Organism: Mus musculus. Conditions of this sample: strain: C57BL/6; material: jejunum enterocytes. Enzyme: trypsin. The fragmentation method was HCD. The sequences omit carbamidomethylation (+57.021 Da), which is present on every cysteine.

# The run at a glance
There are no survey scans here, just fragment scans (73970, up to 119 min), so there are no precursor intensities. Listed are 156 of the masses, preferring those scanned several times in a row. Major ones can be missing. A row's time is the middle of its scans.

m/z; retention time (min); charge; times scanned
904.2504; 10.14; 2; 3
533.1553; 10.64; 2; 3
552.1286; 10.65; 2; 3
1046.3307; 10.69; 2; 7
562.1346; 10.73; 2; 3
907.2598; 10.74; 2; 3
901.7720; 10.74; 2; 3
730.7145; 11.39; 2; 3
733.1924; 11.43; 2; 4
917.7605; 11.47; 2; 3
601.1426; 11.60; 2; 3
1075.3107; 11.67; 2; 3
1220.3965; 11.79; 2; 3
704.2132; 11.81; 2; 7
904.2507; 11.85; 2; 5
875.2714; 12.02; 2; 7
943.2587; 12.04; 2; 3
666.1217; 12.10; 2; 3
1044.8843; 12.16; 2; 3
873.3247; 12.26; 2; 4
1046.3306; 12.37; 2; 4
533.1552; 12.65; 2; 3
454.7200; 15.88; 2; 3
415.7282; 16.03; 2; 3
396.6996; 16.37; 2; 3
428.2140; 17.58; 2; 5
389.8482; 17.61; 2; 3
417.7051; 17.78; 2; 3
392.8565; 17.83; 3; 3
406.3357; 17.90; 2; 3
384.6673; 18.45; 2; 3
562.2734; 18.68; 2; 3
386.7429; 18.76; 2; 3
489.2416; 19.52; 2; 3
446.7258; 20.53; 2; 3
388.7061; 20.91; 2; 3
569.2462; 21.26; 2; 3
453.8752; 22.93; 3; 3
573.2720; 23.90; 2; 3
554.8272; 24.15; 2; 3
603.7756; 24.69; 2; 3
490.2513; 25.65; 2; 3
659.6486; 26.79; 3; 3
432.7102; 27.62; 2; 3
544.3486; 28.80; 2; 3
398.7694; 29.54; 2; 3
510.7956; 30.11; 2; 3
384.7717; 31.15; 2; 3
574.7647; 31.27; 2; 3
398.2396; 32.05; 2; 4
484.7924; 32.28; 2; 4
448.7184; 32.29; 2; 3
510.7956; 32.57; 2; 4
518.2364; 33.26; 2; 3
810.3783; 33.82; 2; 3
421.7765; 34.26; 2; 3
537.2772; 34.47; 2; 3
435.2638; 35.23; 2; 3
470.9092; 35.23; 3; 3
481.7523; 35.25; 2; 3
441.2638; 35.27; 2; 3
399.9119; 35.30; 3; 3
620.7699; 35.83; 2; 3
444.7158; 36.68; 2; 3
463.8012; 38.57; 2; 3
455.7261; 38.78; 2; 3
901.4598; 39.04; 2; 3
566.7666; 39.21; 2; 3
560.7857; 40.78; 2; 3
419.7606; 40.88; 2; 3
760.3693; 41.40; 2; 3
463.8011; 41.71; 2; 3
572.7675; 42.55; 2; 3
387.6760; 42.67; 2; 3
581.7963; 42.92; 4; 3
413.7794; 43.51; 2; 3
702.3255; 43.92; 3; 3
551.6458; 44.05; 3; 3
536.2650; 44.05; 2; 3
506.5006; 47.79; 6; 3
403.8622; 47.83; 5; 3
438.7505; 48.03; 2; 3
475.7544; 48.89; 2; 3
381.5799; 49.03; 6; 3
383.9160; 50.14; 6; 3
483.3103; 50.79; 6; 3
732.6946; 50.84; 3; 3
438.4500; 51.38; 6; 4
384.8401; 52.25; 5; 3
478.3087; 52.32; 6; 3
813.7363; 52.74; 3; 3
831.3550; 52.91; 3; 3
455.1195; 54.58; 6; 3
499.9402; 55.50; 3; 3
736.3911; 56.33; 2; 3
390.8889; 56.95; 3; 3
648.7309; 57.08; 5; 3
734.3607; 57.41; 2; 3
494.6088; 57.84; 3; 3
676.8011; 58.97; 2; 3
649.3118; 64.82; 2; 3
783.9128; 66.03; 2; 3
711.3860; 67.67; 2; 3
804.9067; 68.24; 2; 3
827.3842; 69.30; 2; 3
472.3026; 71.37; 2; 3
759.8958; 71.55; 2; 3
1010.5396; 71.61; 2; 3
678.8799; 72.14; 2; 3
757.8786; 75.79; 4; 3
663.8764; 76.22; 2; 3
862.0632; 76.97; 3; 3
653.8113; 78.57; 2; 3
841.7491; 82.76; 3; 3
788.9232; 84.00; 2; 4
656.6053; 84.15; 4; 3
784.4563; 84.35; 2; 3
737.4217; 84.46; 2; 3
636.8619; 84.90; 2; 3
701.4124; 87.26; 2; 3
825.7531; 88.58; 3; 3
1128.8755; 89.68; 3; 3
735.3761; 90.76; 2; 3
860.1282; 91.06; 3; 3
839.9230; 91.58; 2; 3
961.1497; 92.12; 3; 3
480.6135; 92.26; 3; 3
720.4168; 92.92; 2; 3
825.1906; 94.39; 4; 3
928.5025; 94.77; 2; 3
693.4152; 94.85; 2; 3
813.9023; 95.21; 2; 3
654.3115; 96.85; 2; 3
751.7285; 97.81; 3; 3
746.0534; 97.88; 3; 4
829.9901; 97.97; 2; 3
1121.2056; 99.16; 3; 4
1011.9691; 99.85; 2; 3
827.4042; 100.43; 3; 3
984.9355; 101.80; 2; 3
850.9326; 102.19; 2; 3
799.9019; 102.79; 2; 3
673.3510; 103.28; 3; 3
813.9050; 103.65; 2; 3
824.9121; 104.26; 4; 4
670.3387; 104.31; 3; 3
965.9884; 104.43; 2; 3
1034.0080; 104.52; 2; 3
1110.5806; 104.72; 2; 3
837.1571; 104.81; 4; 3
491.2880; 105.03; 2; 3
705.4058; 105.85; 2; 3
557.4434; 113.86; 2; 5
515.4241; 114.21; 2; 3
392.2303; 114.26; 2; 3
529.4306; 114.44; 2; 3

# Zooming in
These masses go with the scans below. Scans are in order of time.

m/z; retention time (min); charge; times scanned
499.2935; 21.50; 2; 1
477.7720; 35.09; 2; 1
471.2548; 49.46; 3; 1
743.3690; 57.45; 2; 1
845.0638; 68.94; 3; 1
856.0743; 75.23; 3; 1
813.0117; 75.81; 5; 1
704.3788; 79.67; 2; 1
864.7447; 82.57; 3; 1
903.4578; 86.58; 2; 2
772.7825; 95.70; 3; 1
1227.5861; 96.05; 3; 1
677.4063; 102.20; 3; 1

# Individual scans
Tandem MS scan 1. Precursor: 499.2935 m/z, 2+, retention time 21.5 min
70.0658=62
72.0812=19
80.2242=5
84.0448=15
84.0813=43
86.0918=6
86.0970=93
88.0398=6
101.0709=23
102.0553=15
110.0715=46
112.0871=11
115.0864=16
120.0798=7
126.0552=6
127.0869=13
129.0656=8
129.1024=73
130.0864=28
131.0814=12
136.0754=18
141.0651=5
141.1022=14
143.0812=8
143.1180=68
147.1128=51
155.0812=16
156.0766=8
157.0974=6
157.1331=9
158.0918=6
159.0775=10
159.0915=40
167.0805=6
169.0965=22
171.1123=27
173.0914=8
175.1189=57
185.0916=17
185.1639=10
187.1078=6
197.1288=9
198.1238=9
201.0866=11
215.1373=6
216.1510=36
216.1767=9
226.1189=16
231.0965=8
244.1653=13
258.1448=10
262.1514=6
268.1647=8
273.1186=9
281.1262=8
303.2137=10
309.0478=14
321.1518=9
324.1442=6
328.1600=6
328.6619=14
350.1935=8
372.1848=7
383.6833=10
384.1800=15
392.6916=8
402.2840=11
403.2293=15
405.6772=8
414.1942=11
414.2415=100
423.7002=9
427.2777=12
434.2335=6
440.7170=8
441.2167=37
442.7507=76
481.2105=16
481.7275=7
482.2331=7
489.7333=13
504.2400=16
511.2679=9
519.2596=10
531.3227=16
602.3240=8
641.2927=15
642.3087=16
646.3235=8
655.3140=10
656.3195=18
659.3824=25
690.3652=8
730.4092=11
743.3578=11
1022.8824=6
Peak identities:
  147.1128 y1 +K
  303.2137 y2 +R
  402.2840 y3 +V
  531.3227 y4 +E
  659.3824 y5 +Q
  414.2415 y7(2+) +PA
  442.7507 y8(2+) +G
  171.1123 b2 +LG
  268.1647 b3 +P
  129.1024 y1-18
  130.0864 y1-17
  434.2335 y8-17(2+)
  143.1180 a2
  226.1189 internal GPA
  70.0658 immonium P
  72.0812 immonium V
  84.0448 immonium E-18
  84.0813 immonium K-17
  86.0970 immonium L/I
  101.0709 immonium Q
  102.0553 immonium E
  112.0871 immonium R-17
Rank 1: LGPAQEVRK (high, 99%)

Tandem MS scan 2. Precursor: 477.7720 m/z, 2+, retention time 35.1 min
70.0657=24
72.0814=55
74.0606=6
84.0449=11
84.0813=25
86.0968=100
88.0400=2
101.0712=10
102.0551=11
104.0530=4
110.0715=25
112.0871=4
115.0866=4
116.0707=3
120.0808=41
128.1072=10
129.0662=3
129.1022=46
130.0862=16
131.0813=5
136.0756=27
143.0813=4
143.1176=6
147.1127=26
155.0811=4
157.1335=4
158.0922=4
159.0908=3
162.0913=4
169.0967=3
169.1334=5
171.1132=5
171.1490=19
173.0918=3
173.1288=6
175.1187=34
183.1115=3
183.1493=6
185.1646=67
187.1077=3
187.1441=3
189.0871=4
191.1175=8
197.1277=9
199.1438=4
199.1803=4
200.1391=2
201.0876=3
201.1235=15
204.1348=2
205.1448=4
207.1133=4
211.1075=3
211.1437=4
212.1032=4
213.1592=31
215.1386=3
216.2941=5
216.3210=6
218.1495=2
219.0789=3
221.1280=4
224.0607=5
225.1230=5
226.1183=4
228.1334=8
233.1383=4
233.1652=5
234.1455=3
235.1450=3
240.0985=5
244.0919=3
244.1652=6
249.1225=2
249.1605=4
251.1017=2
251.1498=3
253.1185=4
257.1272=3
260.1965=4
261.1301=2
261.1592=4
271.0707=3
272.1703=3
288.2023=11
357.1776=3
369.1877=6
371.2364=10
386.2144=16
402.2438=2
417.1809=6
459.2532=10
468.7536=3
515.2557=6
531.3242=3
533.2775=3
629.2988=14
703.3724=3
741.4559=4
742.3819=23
Peak identities:
  175.1187 y1 +R
  386.2144 y3 +PN
  515.2557 y4 +E
  629.2988 y5 +N
  742.3819 y6 +I
  213.1592 b2 +LV
  158.0922 y1-17
  369.1877 y3-17
  185.1646 a2
  357.1776 internal INE
  70.0657 immonium P
  72.0814 immonium V
  84.0449 immonium E-18
  86.0968 immonium L/I
  102.0551 immonium E
  112.0871 immonium R-17
Rank 1: LVINEPNR (fairly high, 95%)

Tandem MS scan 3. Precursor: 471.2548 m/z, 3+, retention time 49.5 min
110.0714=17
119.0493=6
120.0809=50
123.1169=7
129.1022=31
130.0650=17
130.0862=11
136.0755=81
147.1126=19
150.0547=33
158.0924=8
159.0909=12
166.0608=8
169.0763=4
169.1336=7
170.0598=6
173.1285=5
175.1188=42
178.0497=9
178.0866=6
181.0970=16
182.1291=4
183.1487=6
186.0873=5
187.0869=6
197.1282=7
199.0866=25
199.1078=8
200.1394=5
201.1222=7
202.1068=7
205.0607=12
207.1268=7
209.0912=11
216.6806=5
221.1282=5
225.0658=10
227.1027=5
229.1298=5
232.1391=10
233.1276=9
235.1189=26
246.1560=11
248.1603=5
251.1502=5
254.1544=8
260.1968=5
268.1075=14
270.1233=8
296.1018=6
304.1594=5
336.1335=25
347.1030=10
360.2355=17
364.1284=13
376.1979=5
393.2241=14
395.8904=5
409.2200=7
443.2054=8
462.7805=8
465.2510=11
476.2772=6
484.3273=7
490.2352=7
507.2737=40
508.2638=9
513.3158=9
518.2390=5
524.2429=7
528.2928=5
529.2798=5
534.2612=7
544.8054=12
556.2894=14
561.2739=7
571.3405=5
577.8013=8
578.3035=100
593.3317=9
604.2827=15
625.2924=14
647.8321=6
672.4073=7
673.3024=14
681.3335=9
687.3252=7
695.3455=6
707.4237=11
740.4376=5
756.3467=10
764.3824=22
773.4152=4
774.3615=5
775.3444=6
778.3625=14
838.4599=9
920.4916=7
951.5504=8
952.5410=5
Peak identities:
  175.1188 y1 +R
  232.1391 y2 +G
  360.2355 y3 +K
  254.1544 y4(2+) +F
  707.4237 y6 +SI
  838.4599 y7 +M
  951.5504 y8 +L
  476.2772 y8(2+)
  544.8054 y9(2+) +H
  593.3317 y10(2+) +P
  395.8904 y10(3+)
  227.1027 b2 +EP
  158.0924 y1-17
  209.0912 b2-18
  443.2054 b4-18
  556.2894 b5-18
  687.3252 b6-18
  774.3615 b7-18
  199.1078 a2
  465.2510 precursor-18(3+)
  110.0714 immonium H
  120.0809 immonium F
Rank 1: EPPHLMSIFKGR (high, 99%)

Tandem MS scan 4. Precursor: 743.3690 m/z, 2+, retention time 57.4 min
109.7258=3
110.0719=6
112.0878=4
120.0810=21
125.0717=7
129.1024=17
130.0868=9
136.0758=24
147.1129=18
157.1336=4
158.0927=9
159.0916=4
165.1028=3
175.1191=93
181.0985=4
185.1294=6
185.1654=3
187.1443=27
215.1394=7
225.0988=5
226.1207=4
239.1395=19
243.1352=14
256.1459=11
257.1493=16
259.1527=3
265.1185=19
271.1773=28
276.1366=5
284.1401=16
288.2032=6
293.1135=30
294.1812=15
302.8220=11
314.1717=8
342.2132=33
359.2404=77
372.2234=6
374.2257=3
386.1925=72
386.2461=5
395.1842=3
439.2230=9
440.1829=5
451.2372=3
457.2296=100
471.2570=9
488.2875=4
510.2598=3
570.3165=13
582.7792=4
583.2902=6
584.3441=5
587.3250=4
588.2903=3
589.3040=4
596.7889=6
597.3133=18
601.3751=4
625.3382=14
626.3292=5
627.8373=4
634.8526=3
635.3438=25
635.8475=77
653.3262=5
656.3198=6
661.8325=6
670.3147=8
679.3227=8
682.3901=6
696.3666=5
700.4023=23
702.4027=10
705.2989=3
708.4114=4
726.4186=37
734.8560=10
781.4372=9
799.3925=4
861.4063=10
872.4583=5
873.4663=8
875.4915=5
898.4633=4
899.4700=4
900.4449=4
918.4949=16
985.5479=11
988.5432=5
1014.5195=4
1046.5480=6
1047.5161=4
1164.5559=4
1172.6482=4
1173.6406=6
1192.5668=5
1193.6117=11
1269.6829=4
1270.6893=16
Peak identities:
  147.1129 y1 +K
  294.1812 y2 +F
  625.3382 y5 +PSF
  781.4372 y6 +R
  918.4949 y7 +H
  1046.5480 y8 +Q
  1193.6117 y9 +F
  597.3133 y9(2+)
  661.8325 y10(2+) +E
  293.1135 b2 +YE
  440.1829 b3 +F
  705.2989 b5 +QH
  861.4063 b6 +R
  1192.5668 b9 +PSF
  596.7889 b9(2+)
  670.3147 b10(2+) +F
  129.1024 y1-18
  130.0868 y1-17
  451.2372 y7-17(2+)
  653.3262 y10-17(2+)
  265.1185 a2
  1164.5559 a9
  734.8560 precursor-17(2+)
  110.0719 immonium H
  112.0878 immonium R-17
  120.0810 immonium F
  136.0758 immonium Y
Rank 1: YEFQHRPSFFK (high, 99%)

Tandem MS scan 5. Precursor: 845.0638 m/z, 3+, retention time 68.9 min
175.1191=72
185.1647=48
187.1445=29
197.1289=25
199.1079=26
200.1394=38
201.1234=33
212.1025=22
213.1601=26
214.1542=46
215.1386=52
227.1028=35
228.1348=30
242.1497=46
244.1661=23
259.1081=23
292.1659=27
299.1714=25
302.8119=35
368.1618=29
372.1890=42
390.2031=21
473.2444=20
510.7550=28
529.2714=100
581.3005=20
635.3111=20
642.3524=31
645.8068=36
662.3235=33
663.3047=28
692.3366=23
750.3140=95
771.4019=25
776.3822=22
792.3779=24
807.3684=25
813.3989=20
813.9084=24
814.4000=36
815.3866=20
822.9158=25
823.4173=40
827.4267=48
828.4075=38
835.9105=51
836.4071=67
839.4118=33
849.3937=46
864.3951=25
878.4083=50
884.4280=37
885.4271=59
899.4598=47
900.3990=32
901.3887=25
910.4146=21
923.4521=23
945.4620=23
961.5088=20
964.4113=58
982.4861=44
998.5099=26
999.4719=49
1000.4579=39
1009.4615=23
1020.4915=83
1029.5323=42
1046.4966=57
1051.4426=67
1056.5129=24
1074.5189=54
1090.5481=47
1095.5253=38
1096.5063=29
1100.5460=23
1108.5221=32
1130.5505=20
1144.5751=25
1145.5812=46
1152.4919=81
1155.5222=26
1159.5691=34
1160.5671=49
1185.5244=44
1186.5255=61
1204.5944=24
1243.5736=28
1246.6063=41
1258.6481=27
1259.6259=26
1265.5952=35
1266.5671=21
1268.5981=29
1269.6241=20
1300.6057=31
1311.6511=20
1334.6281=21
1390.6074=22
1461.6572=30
Peak identities:
  175.1191 y1 +R
  750.3140 y6
  849.3937 y7 +V
  964.4113 y8 +D
  1051.4426 y9 +S
  1152.4919 y10 +T
  1265.5952 y11 +L
  292.1659 b2 +YK
  390.2031 b6(2+)
  1155.5222 b9 +SCE
  1268.5981 b10 +L
  259.1081 y4-18(2+)
  1009.4615 b8-17
  776.3822 b13-18(2+)
  1056.5129 b18-18(2+)
Rank 1: YKYPNISCELLTSDVSQMNDR (high, 99%)

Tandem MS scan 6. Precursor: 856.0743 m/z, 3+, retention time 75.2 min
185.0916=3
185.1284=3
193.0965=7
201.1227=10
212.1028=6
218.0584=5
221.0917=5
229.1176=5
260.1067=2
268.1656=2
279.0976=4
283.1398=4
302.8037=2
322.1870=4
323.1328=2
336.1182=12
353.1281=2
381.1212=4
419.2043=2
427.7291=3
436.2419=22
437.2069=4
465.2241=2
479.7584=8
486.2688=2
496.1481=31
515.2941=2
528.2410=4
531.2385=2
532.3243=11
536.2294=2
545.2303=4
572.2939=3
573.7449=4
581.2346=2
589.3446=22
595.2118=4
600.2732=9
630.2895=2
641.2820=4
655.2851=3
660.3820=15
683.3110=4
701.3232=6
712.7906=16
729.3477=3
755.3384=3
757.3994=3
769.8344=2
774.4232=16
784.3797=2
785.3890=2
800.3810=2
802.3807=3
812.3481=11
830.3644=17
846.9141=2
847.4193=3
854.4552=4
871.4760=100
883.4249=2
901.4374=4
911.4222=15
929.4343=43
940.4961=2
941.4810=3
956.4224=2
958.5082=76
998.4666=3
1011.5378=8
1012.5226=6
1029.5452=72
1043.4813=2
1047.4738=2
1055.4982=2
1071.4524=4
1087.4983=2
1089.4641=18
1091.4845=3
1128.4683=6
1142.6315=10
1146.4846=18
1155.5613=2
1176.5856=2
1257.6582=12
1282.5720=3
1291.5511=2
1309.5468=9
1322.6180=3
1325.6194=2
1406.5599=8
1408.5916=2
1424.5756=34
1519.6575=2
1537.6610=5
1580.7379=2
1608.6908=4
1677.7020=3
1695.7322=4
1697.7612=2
Peak identities:
  322.1870 y2 +FR
  532.3243 y4 +PL
  589.3446 y5 +G
  660.3820 y6 +A
  774.4232 y7 +N
  871.4760 y8 +P
  436.2419 y8(2+)
  958.5082 y9 +S
  479.7584 y9(2+)
  1029.5452 y10 +A
  1142.6315 y11 +I
  1257.6582 y12 +D
  600.2732 b5
  701.3232 b6 +T
  830.3644 b7 +E
  929.4343 b8 +V
  465.2241 b8(2+)
  1089.4641 b9 +C
  545.2303 b9(2+)
  1146.4846 b10 +G
  573.7449 b10(2+)
  1309.5468 b11 +Y
  1424.5756 b12 +D
  712.7906 b12(2+)
  1537.6610 b13 +I
  1608.6908 b14 +A
  1695.7322 b15 +S
  515.2941 y4-17
  757.3994 y7-17
  854.4552 y8-17
  427.7291 y8-17(2+)
  940.4961 y9-18
  941.4810 y9-17
  1011.5378 y10-18
  1012.5226 y10-17
  419.2043 b4-18
  683.3110 b6-18
  812.3481 b7-18
  911.4222 b8-18
  1071.4524 b9-18
  536.2294 b9-18(2+)
  1128.4683 b10-18
  1406.5599 b12-18
  1519.6575 b13-18
  901.4374 a8
  185.0916 internal SP
  185.1284 internal IA
  193.0965 internal GY-28
  201.1227 internal EV-28
  212.1028 internal PN
  218.0584 internal CG
  221.0917 internal GY
  229.1176 internal EV
  260.1067 internal VC
  268.1656 internal GPL
  279.0976 internal YD
  283.1398 internal PNA
  336.1182 internal GYD
  381.1212 internal CGY
  496.1481 internal CGYD
Rank 1: EGLHYTEVCGYDIASPNAGPLFR (high, 99%)

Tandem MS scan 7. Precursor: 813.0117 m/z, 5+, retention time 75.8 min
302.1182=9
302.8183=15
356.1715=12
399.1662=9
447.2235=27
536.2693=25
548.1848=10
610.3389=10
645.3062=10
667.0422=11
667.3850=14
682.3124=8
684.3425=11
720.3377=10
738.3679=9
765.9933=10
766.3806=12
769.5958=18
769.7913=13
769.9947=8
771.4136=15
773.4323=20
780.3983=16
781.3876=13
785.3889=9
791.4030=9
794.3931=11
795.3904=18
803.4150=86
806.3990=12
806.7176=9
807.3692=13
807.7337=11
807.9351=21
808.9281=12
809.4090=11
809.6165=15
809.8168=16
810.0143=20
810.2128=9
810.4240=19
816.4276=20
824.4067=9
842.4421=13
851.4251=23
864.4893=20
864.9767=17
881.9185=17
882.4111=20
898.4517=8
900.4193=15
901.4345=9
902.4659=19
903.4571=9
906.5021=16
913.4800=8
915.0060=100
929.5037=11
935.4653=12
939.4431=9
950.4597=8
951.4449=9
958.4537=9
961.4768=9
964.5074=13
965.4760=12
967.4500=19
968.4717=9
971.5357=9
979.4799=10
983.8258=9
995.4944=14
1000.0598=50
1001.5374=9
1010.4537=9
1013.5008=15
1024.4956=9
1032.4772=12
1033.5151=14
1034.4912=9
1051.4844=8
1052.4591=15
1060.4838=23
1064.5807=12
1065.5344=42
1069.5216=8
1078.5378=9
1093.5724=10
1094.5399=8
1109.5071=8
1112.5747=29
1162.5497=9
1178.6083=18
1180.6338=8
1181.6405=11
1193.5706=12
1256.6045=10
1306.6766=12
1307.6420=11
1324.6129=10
Peak identities:
  780.3983 y6
  851.4251 y7 +A
  964.5074 y8 +L
  807.9351 y13(2+)
  864.4893 y14(2+) +I
  915.0060 y15(2+) +T
  610.3389 y15(3+)
  971.5357 y16(2+) +I
  1000.0598 y17(2+) +G
  667.0422 y17(3+)
  1064.5807 y18(2+) +E
  983.8258 y25(3+)
  356.1715 b3 +FAH
  684.3425 b6 +TNI
  900.4193 b8 +ES
  1013.5008 b9 +L
  1112.5747 b10 +V
  824.4067 b14(2+)
  881.9185 b15(2+) +D
  967.4500 b17(2+) +NG
  645.3062 b17(3+)
  1060.4838 b19(2+) +EG
  906.5021 y15-17(2+)
  882.4111 b8-18
  995.4944 b9-18
  958.4537 b17-18(2+)
  1051.4844 b19-18(2+)
  809.4090 precursor-18(5+)
  809.6165 precursor-17(5+)
  809.8168 precursor-17(5+) isotope
  810.0143 precursor-17(5+) 2nd isotope
  810.2128 precursor-17(5+) 3rd isotope
Rank 1: FAHTNIESLVKEYDDNGEGITIFRPLHLANKFEDK (fairly high, 90%)

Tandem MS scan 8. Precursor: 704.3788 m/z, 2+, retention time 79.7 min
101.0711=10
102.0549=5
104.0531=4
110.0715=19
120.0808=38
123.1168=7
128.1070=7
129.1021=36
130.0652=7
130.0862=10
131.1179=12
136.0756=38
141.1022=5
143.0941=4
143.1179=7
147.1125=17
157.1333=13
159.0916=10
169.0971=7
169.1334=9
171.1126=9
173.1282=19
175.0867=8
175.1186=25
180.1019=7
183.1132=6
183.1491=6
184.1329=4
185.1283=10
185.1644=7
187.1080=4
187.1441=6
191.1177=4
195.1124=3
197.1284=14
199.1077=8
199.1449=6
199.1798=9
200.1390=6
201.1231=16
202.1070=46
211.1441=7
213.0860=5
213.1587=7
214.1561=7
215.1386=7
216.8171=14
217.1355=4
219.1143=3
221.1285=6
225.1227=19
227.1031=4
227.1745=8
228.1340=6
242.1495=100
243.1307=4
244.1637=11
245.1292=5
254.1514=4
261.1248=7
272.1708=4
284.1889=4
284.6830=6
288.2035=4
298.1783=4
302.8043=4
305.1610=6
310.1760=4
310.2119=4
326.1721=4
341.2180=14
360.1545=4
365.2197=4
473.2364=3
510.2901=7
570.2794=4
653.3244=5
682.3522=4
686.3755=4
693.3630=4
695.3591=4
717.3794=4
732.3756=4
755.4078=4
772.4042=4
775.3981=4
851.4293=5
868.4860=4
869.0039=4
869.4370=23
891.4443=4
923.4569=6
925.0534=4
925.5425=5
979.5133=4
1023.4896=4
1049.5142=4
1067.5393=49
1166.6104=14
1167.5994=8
Peak identities:
  147.1125 y1 +K
  310.1760 y2 +Y
  510.2901 y4 +LS
  869.4370 y7 +PFD
  1067.5393 y9 +PT
  1166.6104 y10 +V
  242.1495 b2 +IQ
  341.2180 b3 +V
  129.1021 y1-18
  130.0862 y1-17
  851.4293 y7-18
  225.1227 b2-17
  214.1561 a2
  298.1783 internal VPT
  360.1545 internal PFD
  473.2364 internal PFDL
  101.0711 immonium Q
  120.0808 immonium F
  136.0756 immonium Y
Rank 1: IQVPTPFDLSYK (high, 99%)

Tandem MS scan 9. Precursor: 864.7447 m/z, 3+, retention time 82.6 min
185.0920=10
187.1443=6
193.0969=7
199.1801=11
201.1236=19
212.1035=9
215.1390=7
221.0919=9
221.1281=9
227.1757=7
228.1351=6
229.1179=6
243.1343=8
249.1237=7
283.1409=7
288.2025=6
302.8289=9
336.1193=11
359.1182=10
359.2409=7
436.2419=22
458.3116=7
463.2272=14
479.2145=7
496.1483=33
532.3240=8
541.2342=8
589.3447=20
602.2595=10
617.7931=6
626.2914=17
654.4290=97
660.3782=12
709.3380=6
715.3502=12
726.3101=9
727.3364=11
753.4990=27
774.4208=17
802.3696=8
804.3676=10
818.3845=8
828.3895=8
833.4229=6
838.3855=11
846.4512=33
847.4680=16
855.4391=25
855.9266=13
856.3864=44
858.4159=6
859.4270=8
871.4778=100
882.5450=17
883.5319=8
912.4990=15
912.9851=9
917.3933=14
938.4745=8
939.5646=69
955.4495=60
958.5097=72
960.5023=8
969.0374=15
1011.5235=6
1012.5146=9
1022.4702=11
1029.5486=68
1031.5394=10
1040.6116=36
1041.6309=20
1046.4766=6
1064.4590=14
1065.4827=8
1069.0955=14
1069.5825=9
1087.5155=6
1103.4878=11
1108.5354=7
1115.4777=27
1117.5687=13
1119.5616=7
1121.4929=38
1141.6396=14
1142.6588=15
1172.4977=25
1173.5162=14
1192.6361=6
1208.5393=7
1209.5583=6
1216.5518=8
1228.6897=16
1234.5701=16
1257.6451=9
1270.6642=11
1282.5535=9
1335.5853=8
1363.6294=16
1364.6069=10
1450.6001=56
Compared with scan 6, the neutral mass is about 26.01 Da heavier. Shared peaks include that scan's y5, y6, y7, y8, y8(2+), y9, y10 and y12. Moved by the same mass: scan 6's b5 to 626.2914, b6 to 727.3364, b7 to 856.3864, b8 to 955.4495, b9 to 1115.4777.
Peak identities:
  532.3240 y4
  589.3447 y5 +G
  660.3782 y6 +A
  774.4208 y7 +N
  871.4778 y8 +P
  436.2419 y8(2+)
  958.5097 y9 +S
  1029.5486 y10 +A
  1257.6451 y12 +DI
  1065.4827 y19(2+)
  463.2272 b4
  626.2914 b5 +Y
  727.3364 b6 +T
  856.3864 b7 +E
  955.4495 b8 +V
  1115.4777 b9 +C
  1172.4977 b10 +G
  1335.5853 b11 +Y
  1450.6001 b12 +D
  1209.5583 b22(2+)
  1011.5235 y10-18
  1012.5146 y10-17
  709.3380 b6-18
  838.3855 b7-18
  185.0920 a2
  828.3895 a7
  283.1409 internal PNA
  336.1193 internal GYD
  496.1483 internal CGYD
Rank 1: (+26.02)-EGLHYTEVCGYDIASPNAGPLFR (medium, 75%); anything else (very low, 25%)

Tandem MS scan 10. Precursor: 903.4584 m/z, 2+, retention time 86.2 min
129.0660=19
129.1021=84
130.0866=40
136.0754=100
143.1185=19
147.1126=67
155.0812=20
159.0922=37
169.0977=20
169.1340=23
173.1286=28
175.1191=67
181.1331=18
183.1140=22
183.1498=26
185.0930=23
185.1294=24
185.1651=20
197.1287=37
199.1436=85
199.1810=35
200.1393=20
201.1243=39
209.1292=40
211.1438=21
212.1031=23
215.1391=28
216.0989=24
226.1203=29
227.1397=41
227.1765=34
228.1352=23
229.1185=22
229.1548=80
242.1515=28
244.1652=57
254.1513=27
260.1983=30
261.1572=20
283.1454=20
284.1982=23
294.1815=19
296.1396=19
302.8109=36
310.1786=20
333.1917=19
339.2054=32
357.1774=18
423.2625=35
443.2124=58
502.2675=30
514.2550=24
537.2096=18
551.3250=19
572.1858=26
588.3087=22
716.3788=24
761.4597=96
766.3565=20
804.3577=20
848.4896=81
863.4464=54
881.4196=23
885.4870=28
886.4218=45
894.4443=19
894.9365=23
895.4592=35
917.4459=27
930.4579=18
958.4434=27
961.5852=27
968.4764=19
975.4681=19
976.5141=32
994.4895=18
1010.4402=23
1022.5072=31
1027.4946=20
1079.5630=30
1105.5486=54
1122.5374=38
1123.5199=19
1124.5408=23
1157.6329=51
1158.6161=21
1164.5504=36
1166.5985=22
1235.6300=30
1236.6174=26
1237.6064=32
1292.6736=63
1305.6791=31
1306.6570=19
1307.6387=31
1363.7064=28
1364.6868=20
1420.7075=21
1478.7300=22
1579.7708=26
Peak identities:
  147.1126 y1 +K
  260.1983 y2 +I
  423.2625 y3 +Y
  551.3250 y4 +Q
  761.4597 y6 +PL
  848.4896 y7 +S
  961.5852 y8 +L
  1235.6300 y10 +CN
  1292.6736 y11 +G
  1363.7064 y12 +A
  1478.7300 y13 +D
  1579.7708 y14 +T
  227.1397 b2 +(+42.01)-AL
  443.2124 b4 +TD
  514.2550 b5 +A
  958.4434 b9
  129.1021 y1-18
  130.0866 y1-17
  209.1292 b2-18
  310.1786 b3-18
  1237.6064 b12-18
  199.1436 a2
  894.4443 precursor-18(2+)
  894.9365 precursor-17(2+)
  339.2054 internal PLQ
  502.2675 internal PLQY
  136.0754 immonium Y
Rank 1: (+42.01)-ALTDAGCNLSPLQYIK (fairly high, 85%); anything else (very low, 15%)

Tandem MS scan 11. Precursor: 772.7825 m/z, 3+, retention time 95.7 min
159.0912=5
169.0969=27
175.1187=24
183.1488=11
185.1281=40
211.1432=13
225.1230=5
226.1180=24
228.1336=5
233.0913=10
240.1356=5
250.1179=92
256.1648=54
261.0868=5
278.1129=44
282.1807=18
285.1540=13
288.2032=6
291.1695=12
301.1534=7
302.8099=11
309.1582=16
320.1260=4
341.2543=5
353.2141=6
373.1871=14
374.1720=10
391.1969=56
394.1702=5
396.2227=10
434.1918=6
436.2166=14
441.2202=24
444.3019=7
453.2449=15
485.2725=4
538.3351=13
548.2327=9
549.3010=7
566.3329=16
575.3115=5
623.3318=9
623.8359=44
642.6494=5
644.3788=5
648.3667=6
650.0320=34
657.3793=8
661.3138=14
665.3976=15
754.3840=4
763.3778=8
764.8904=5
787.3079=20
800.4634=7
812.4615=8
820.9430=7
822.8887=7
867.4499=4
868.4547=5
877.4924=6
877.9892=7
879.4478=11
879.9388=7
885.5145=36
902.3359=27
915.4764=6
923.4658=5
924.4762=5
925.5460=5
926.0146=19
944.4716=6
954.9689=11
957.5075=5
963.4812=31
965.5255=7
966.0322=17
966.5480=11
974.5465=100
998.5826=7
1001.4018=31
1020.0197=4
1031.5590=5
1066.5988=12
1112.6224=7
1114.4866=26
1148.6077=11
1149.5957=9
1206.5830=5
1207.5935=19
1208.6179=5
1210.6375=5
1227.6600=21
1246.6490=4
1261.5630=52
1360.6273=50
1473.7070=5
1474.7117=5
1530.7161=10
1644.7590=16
Peak identities:
  175.1187 y1 +R
  444.3019 y3 +LR
  800.4634 y6 +QLD
  820.9430 y14(2+)
  877.4924 y15(2+) +L
  926.0146 y16(2+) +P
  974.5465 y17(2+) +P
  1066.5988 y19(2+) +AL
  185.1281 b2 +AL
  256.1648 b3 +A
  965.5255 y17-18(2+)
  966.0322 y17-17(2+)
  282.1807 internal ALP
  877.9892 y15(2+) isotope
Rank 1: ALALPPLVVEGIEVDQLDLRR (fairly high, 90%)
Probable second peptide in the scan: NYLPAINGIVFLVDCADHER (3+), giving b2 278.1129, b3 391.1969, y3 441.2202, y6 787.3079, y7 902.3359, y8 1001.4018, y9 1114.4866, y10 1261.5630, y11 1360.6273, y12 1473.7070

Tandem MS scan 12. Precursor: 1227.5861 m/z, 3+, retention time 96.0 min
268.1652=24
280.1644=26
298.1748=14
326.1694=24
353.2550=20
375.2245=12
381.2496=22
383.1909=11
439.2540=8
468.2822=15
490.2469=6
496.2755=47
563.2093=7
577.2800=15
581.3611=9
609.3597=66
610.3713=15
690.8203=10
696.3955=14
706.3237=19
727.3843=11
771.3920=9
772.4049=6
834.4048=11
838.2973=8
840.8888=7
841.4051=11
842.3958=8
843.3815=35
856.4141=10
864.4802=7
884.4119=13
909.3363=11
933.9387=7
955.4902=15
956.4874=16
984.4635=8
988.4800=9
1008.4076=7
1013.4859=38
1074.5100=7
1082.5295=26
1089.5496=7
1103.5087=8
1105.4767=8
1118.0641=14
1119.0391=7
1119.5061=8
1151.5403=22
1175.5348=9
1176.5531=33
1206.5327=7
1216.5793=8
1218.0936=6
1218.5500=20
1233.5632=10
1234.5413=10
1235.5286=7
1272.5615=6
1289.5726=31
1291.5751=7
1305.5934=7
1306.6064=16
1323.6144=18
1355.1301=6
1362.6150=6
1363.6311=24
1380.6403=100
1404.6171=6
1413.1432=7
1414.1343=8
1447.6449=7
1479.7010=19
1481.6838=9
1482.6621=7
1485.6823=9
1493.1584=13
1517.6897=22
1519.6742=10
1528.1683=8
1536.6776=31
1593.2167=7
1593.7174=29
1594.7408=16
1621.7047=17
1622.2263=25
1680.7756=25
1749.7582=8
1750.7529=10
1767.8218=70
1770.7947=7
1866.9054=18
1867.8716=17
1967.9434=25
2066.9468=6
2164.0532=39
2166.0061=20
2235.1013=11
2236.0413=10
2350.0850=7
Peak identities:
  375.2245 y3 +LDK
  490.2469 y4 +D
  577.2800 y5 +S
  706.3237 y6 +E
  843.3815 y7 +H
  956.4874 y8 +L
  1013.4859 y9 +G
  1176.5531 y10 +Y
  1323.6144 y11 +F
  1380.6403 y12 +G
  690.8203 y12(2+)
  1479.7010 y13 +V
  1680.7756 y15 +SN
  840.8888 y15(2+)
  1767.8218 y16 +S
  884.4119 y16(2+)
  1866.9054 y17 +V
  933.9387 y17(2+)
  1967.9434 y18 +T
  984.4635 y18(2+)
  2164.0532 y20 +PV
  1082.5295 y20(2+)
  2235.1013 y21 +A
  1118.0641 y21(2+)
  2350.0850 y22 +D
  1306.6064 y24(2+) +FD
  1363.6311 y25(2+) +N
  1413.1432 y26(2+) +V
  1493.1584 y27(2+) +C
  1536.6776 y28(2+) +S
  1593.2167 y29(2+) +I
  1151.5403 y32(3+) +PLG
  326.1694 b3 +LDP
  439.2540 b4 +L
  496.2755 b5 +G
  609.3597 b6 +I
  696.3955 b7 +S
  856.4141 b8 +C
  955.4902 b9 +V
  1216.5793 b11 +NF
  1517.6897 b14 +DDA
  1305.5934 y11-18
  1362.6150 y12-18
  1355.1301 y25-17(2+)
  1528.1683 y28-17(2+)
  298.1748 a3
  468.2822 a5
  581.3611 a6
  268.1652 internal PLG
  381.2496 internal PLGI
  383.1909 internal DPLG
Rank 1: LDPLGISCVNFDDAPVTVSSNVGFYGLHESDLDK (high, 99%)

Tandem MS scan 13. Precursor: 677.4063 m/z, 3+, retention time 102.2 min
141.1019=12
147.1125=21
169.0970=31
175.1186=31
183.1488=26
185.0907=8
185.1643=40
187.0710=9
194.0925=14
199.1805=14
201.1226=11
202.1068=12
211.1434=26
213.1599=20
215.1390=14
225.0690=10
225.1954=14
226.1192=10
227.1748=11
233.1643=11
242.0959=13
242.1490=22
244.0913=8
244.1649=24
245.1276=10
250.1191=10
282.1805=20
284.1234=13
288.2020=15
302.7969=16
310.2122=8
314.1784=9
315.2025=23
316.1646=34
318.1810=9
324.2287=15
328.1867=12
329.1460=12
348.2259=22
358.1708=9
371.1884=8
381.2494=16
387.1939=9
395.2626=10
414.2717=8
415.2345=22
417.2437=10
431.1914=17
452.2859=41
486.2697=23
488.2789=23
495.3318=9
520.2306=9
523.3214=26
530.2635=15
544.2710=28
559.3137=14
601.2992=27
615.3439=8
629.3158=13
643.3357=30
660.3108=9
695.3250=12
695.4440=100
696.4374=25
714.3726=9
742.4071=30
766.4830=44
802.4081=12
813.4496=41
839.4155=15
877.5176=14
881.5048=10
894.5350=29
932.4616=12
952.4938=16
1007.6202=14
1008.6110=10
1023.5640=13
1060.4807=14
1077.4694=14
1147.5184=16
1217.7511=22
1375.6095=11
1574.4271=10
Peak identities:
  147.1125 y1 +K
  244.1649 y2 +P
  315.2025 y3 +A
  414.2717 y4 +V
  695.4440 y7 +PAL
  348.2259 y7(2+)
  766.4830 y8 +A
  894.5350 y9 +Q
  1007.6202 y10 +L
  1217.7511 y12 +PL
  213.1599 b2 +IV
  328.1867 b3 +D
  643.3357 b6 +PAF
  742.4071 b7 +V
  813.4496 b8 +A
  877.5176 y9-17
  185.1643 a2
  282.1805 internal APL
  284.1234 internal DPA
  316.1646 internal PAF
  318.1810 internal AFV
  324.2287 internal PLL
  381.2494 internal VAPL
  395.2626 internal APLL
  415.2345 internal PAFV
  431.1914 internal DPAF
  452.2859 internal PLLQ
  486.2697 internal PAFVA
  523.3214 internal PLLQA
Rank 1: IVDPAFVAPLLQAPALVAPK (high, 99%)

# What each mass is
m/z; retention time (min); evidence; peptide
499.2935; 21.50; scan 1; LGPAQEVRK
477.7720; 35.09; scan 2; LVINEPNR
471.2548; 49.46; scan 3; EPPHLMSIFKGR
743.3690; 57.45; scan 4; YEFQHRPSFFK
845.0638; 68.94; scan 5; YKYPNISCELLTSDVSQMNDR
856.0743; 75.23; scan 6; EGLHYTEVCGYDIASPNAGPLFR
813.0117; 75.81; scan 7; FAHTNIESLVKEYDDNGEGITIFRPLHLANKFEDK
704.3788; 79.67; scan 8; IQVPTPFDLSYK
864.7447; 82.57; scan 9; (+26.02)-EGLHYTEVCGYDIASPNAGPLFR (uncertain)
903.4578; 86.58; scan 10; (+42.01)-ALTDAGCNLSPLQYIK
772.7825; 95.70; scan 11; ALALPPLVVEGIEVDQLDLRR
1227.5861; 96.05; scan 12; LDPLGISCVNFDDAPVTVSSNVGFYGLHESDLDK
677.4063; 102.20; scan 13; IVDPAFVAPLLQAPALVAPK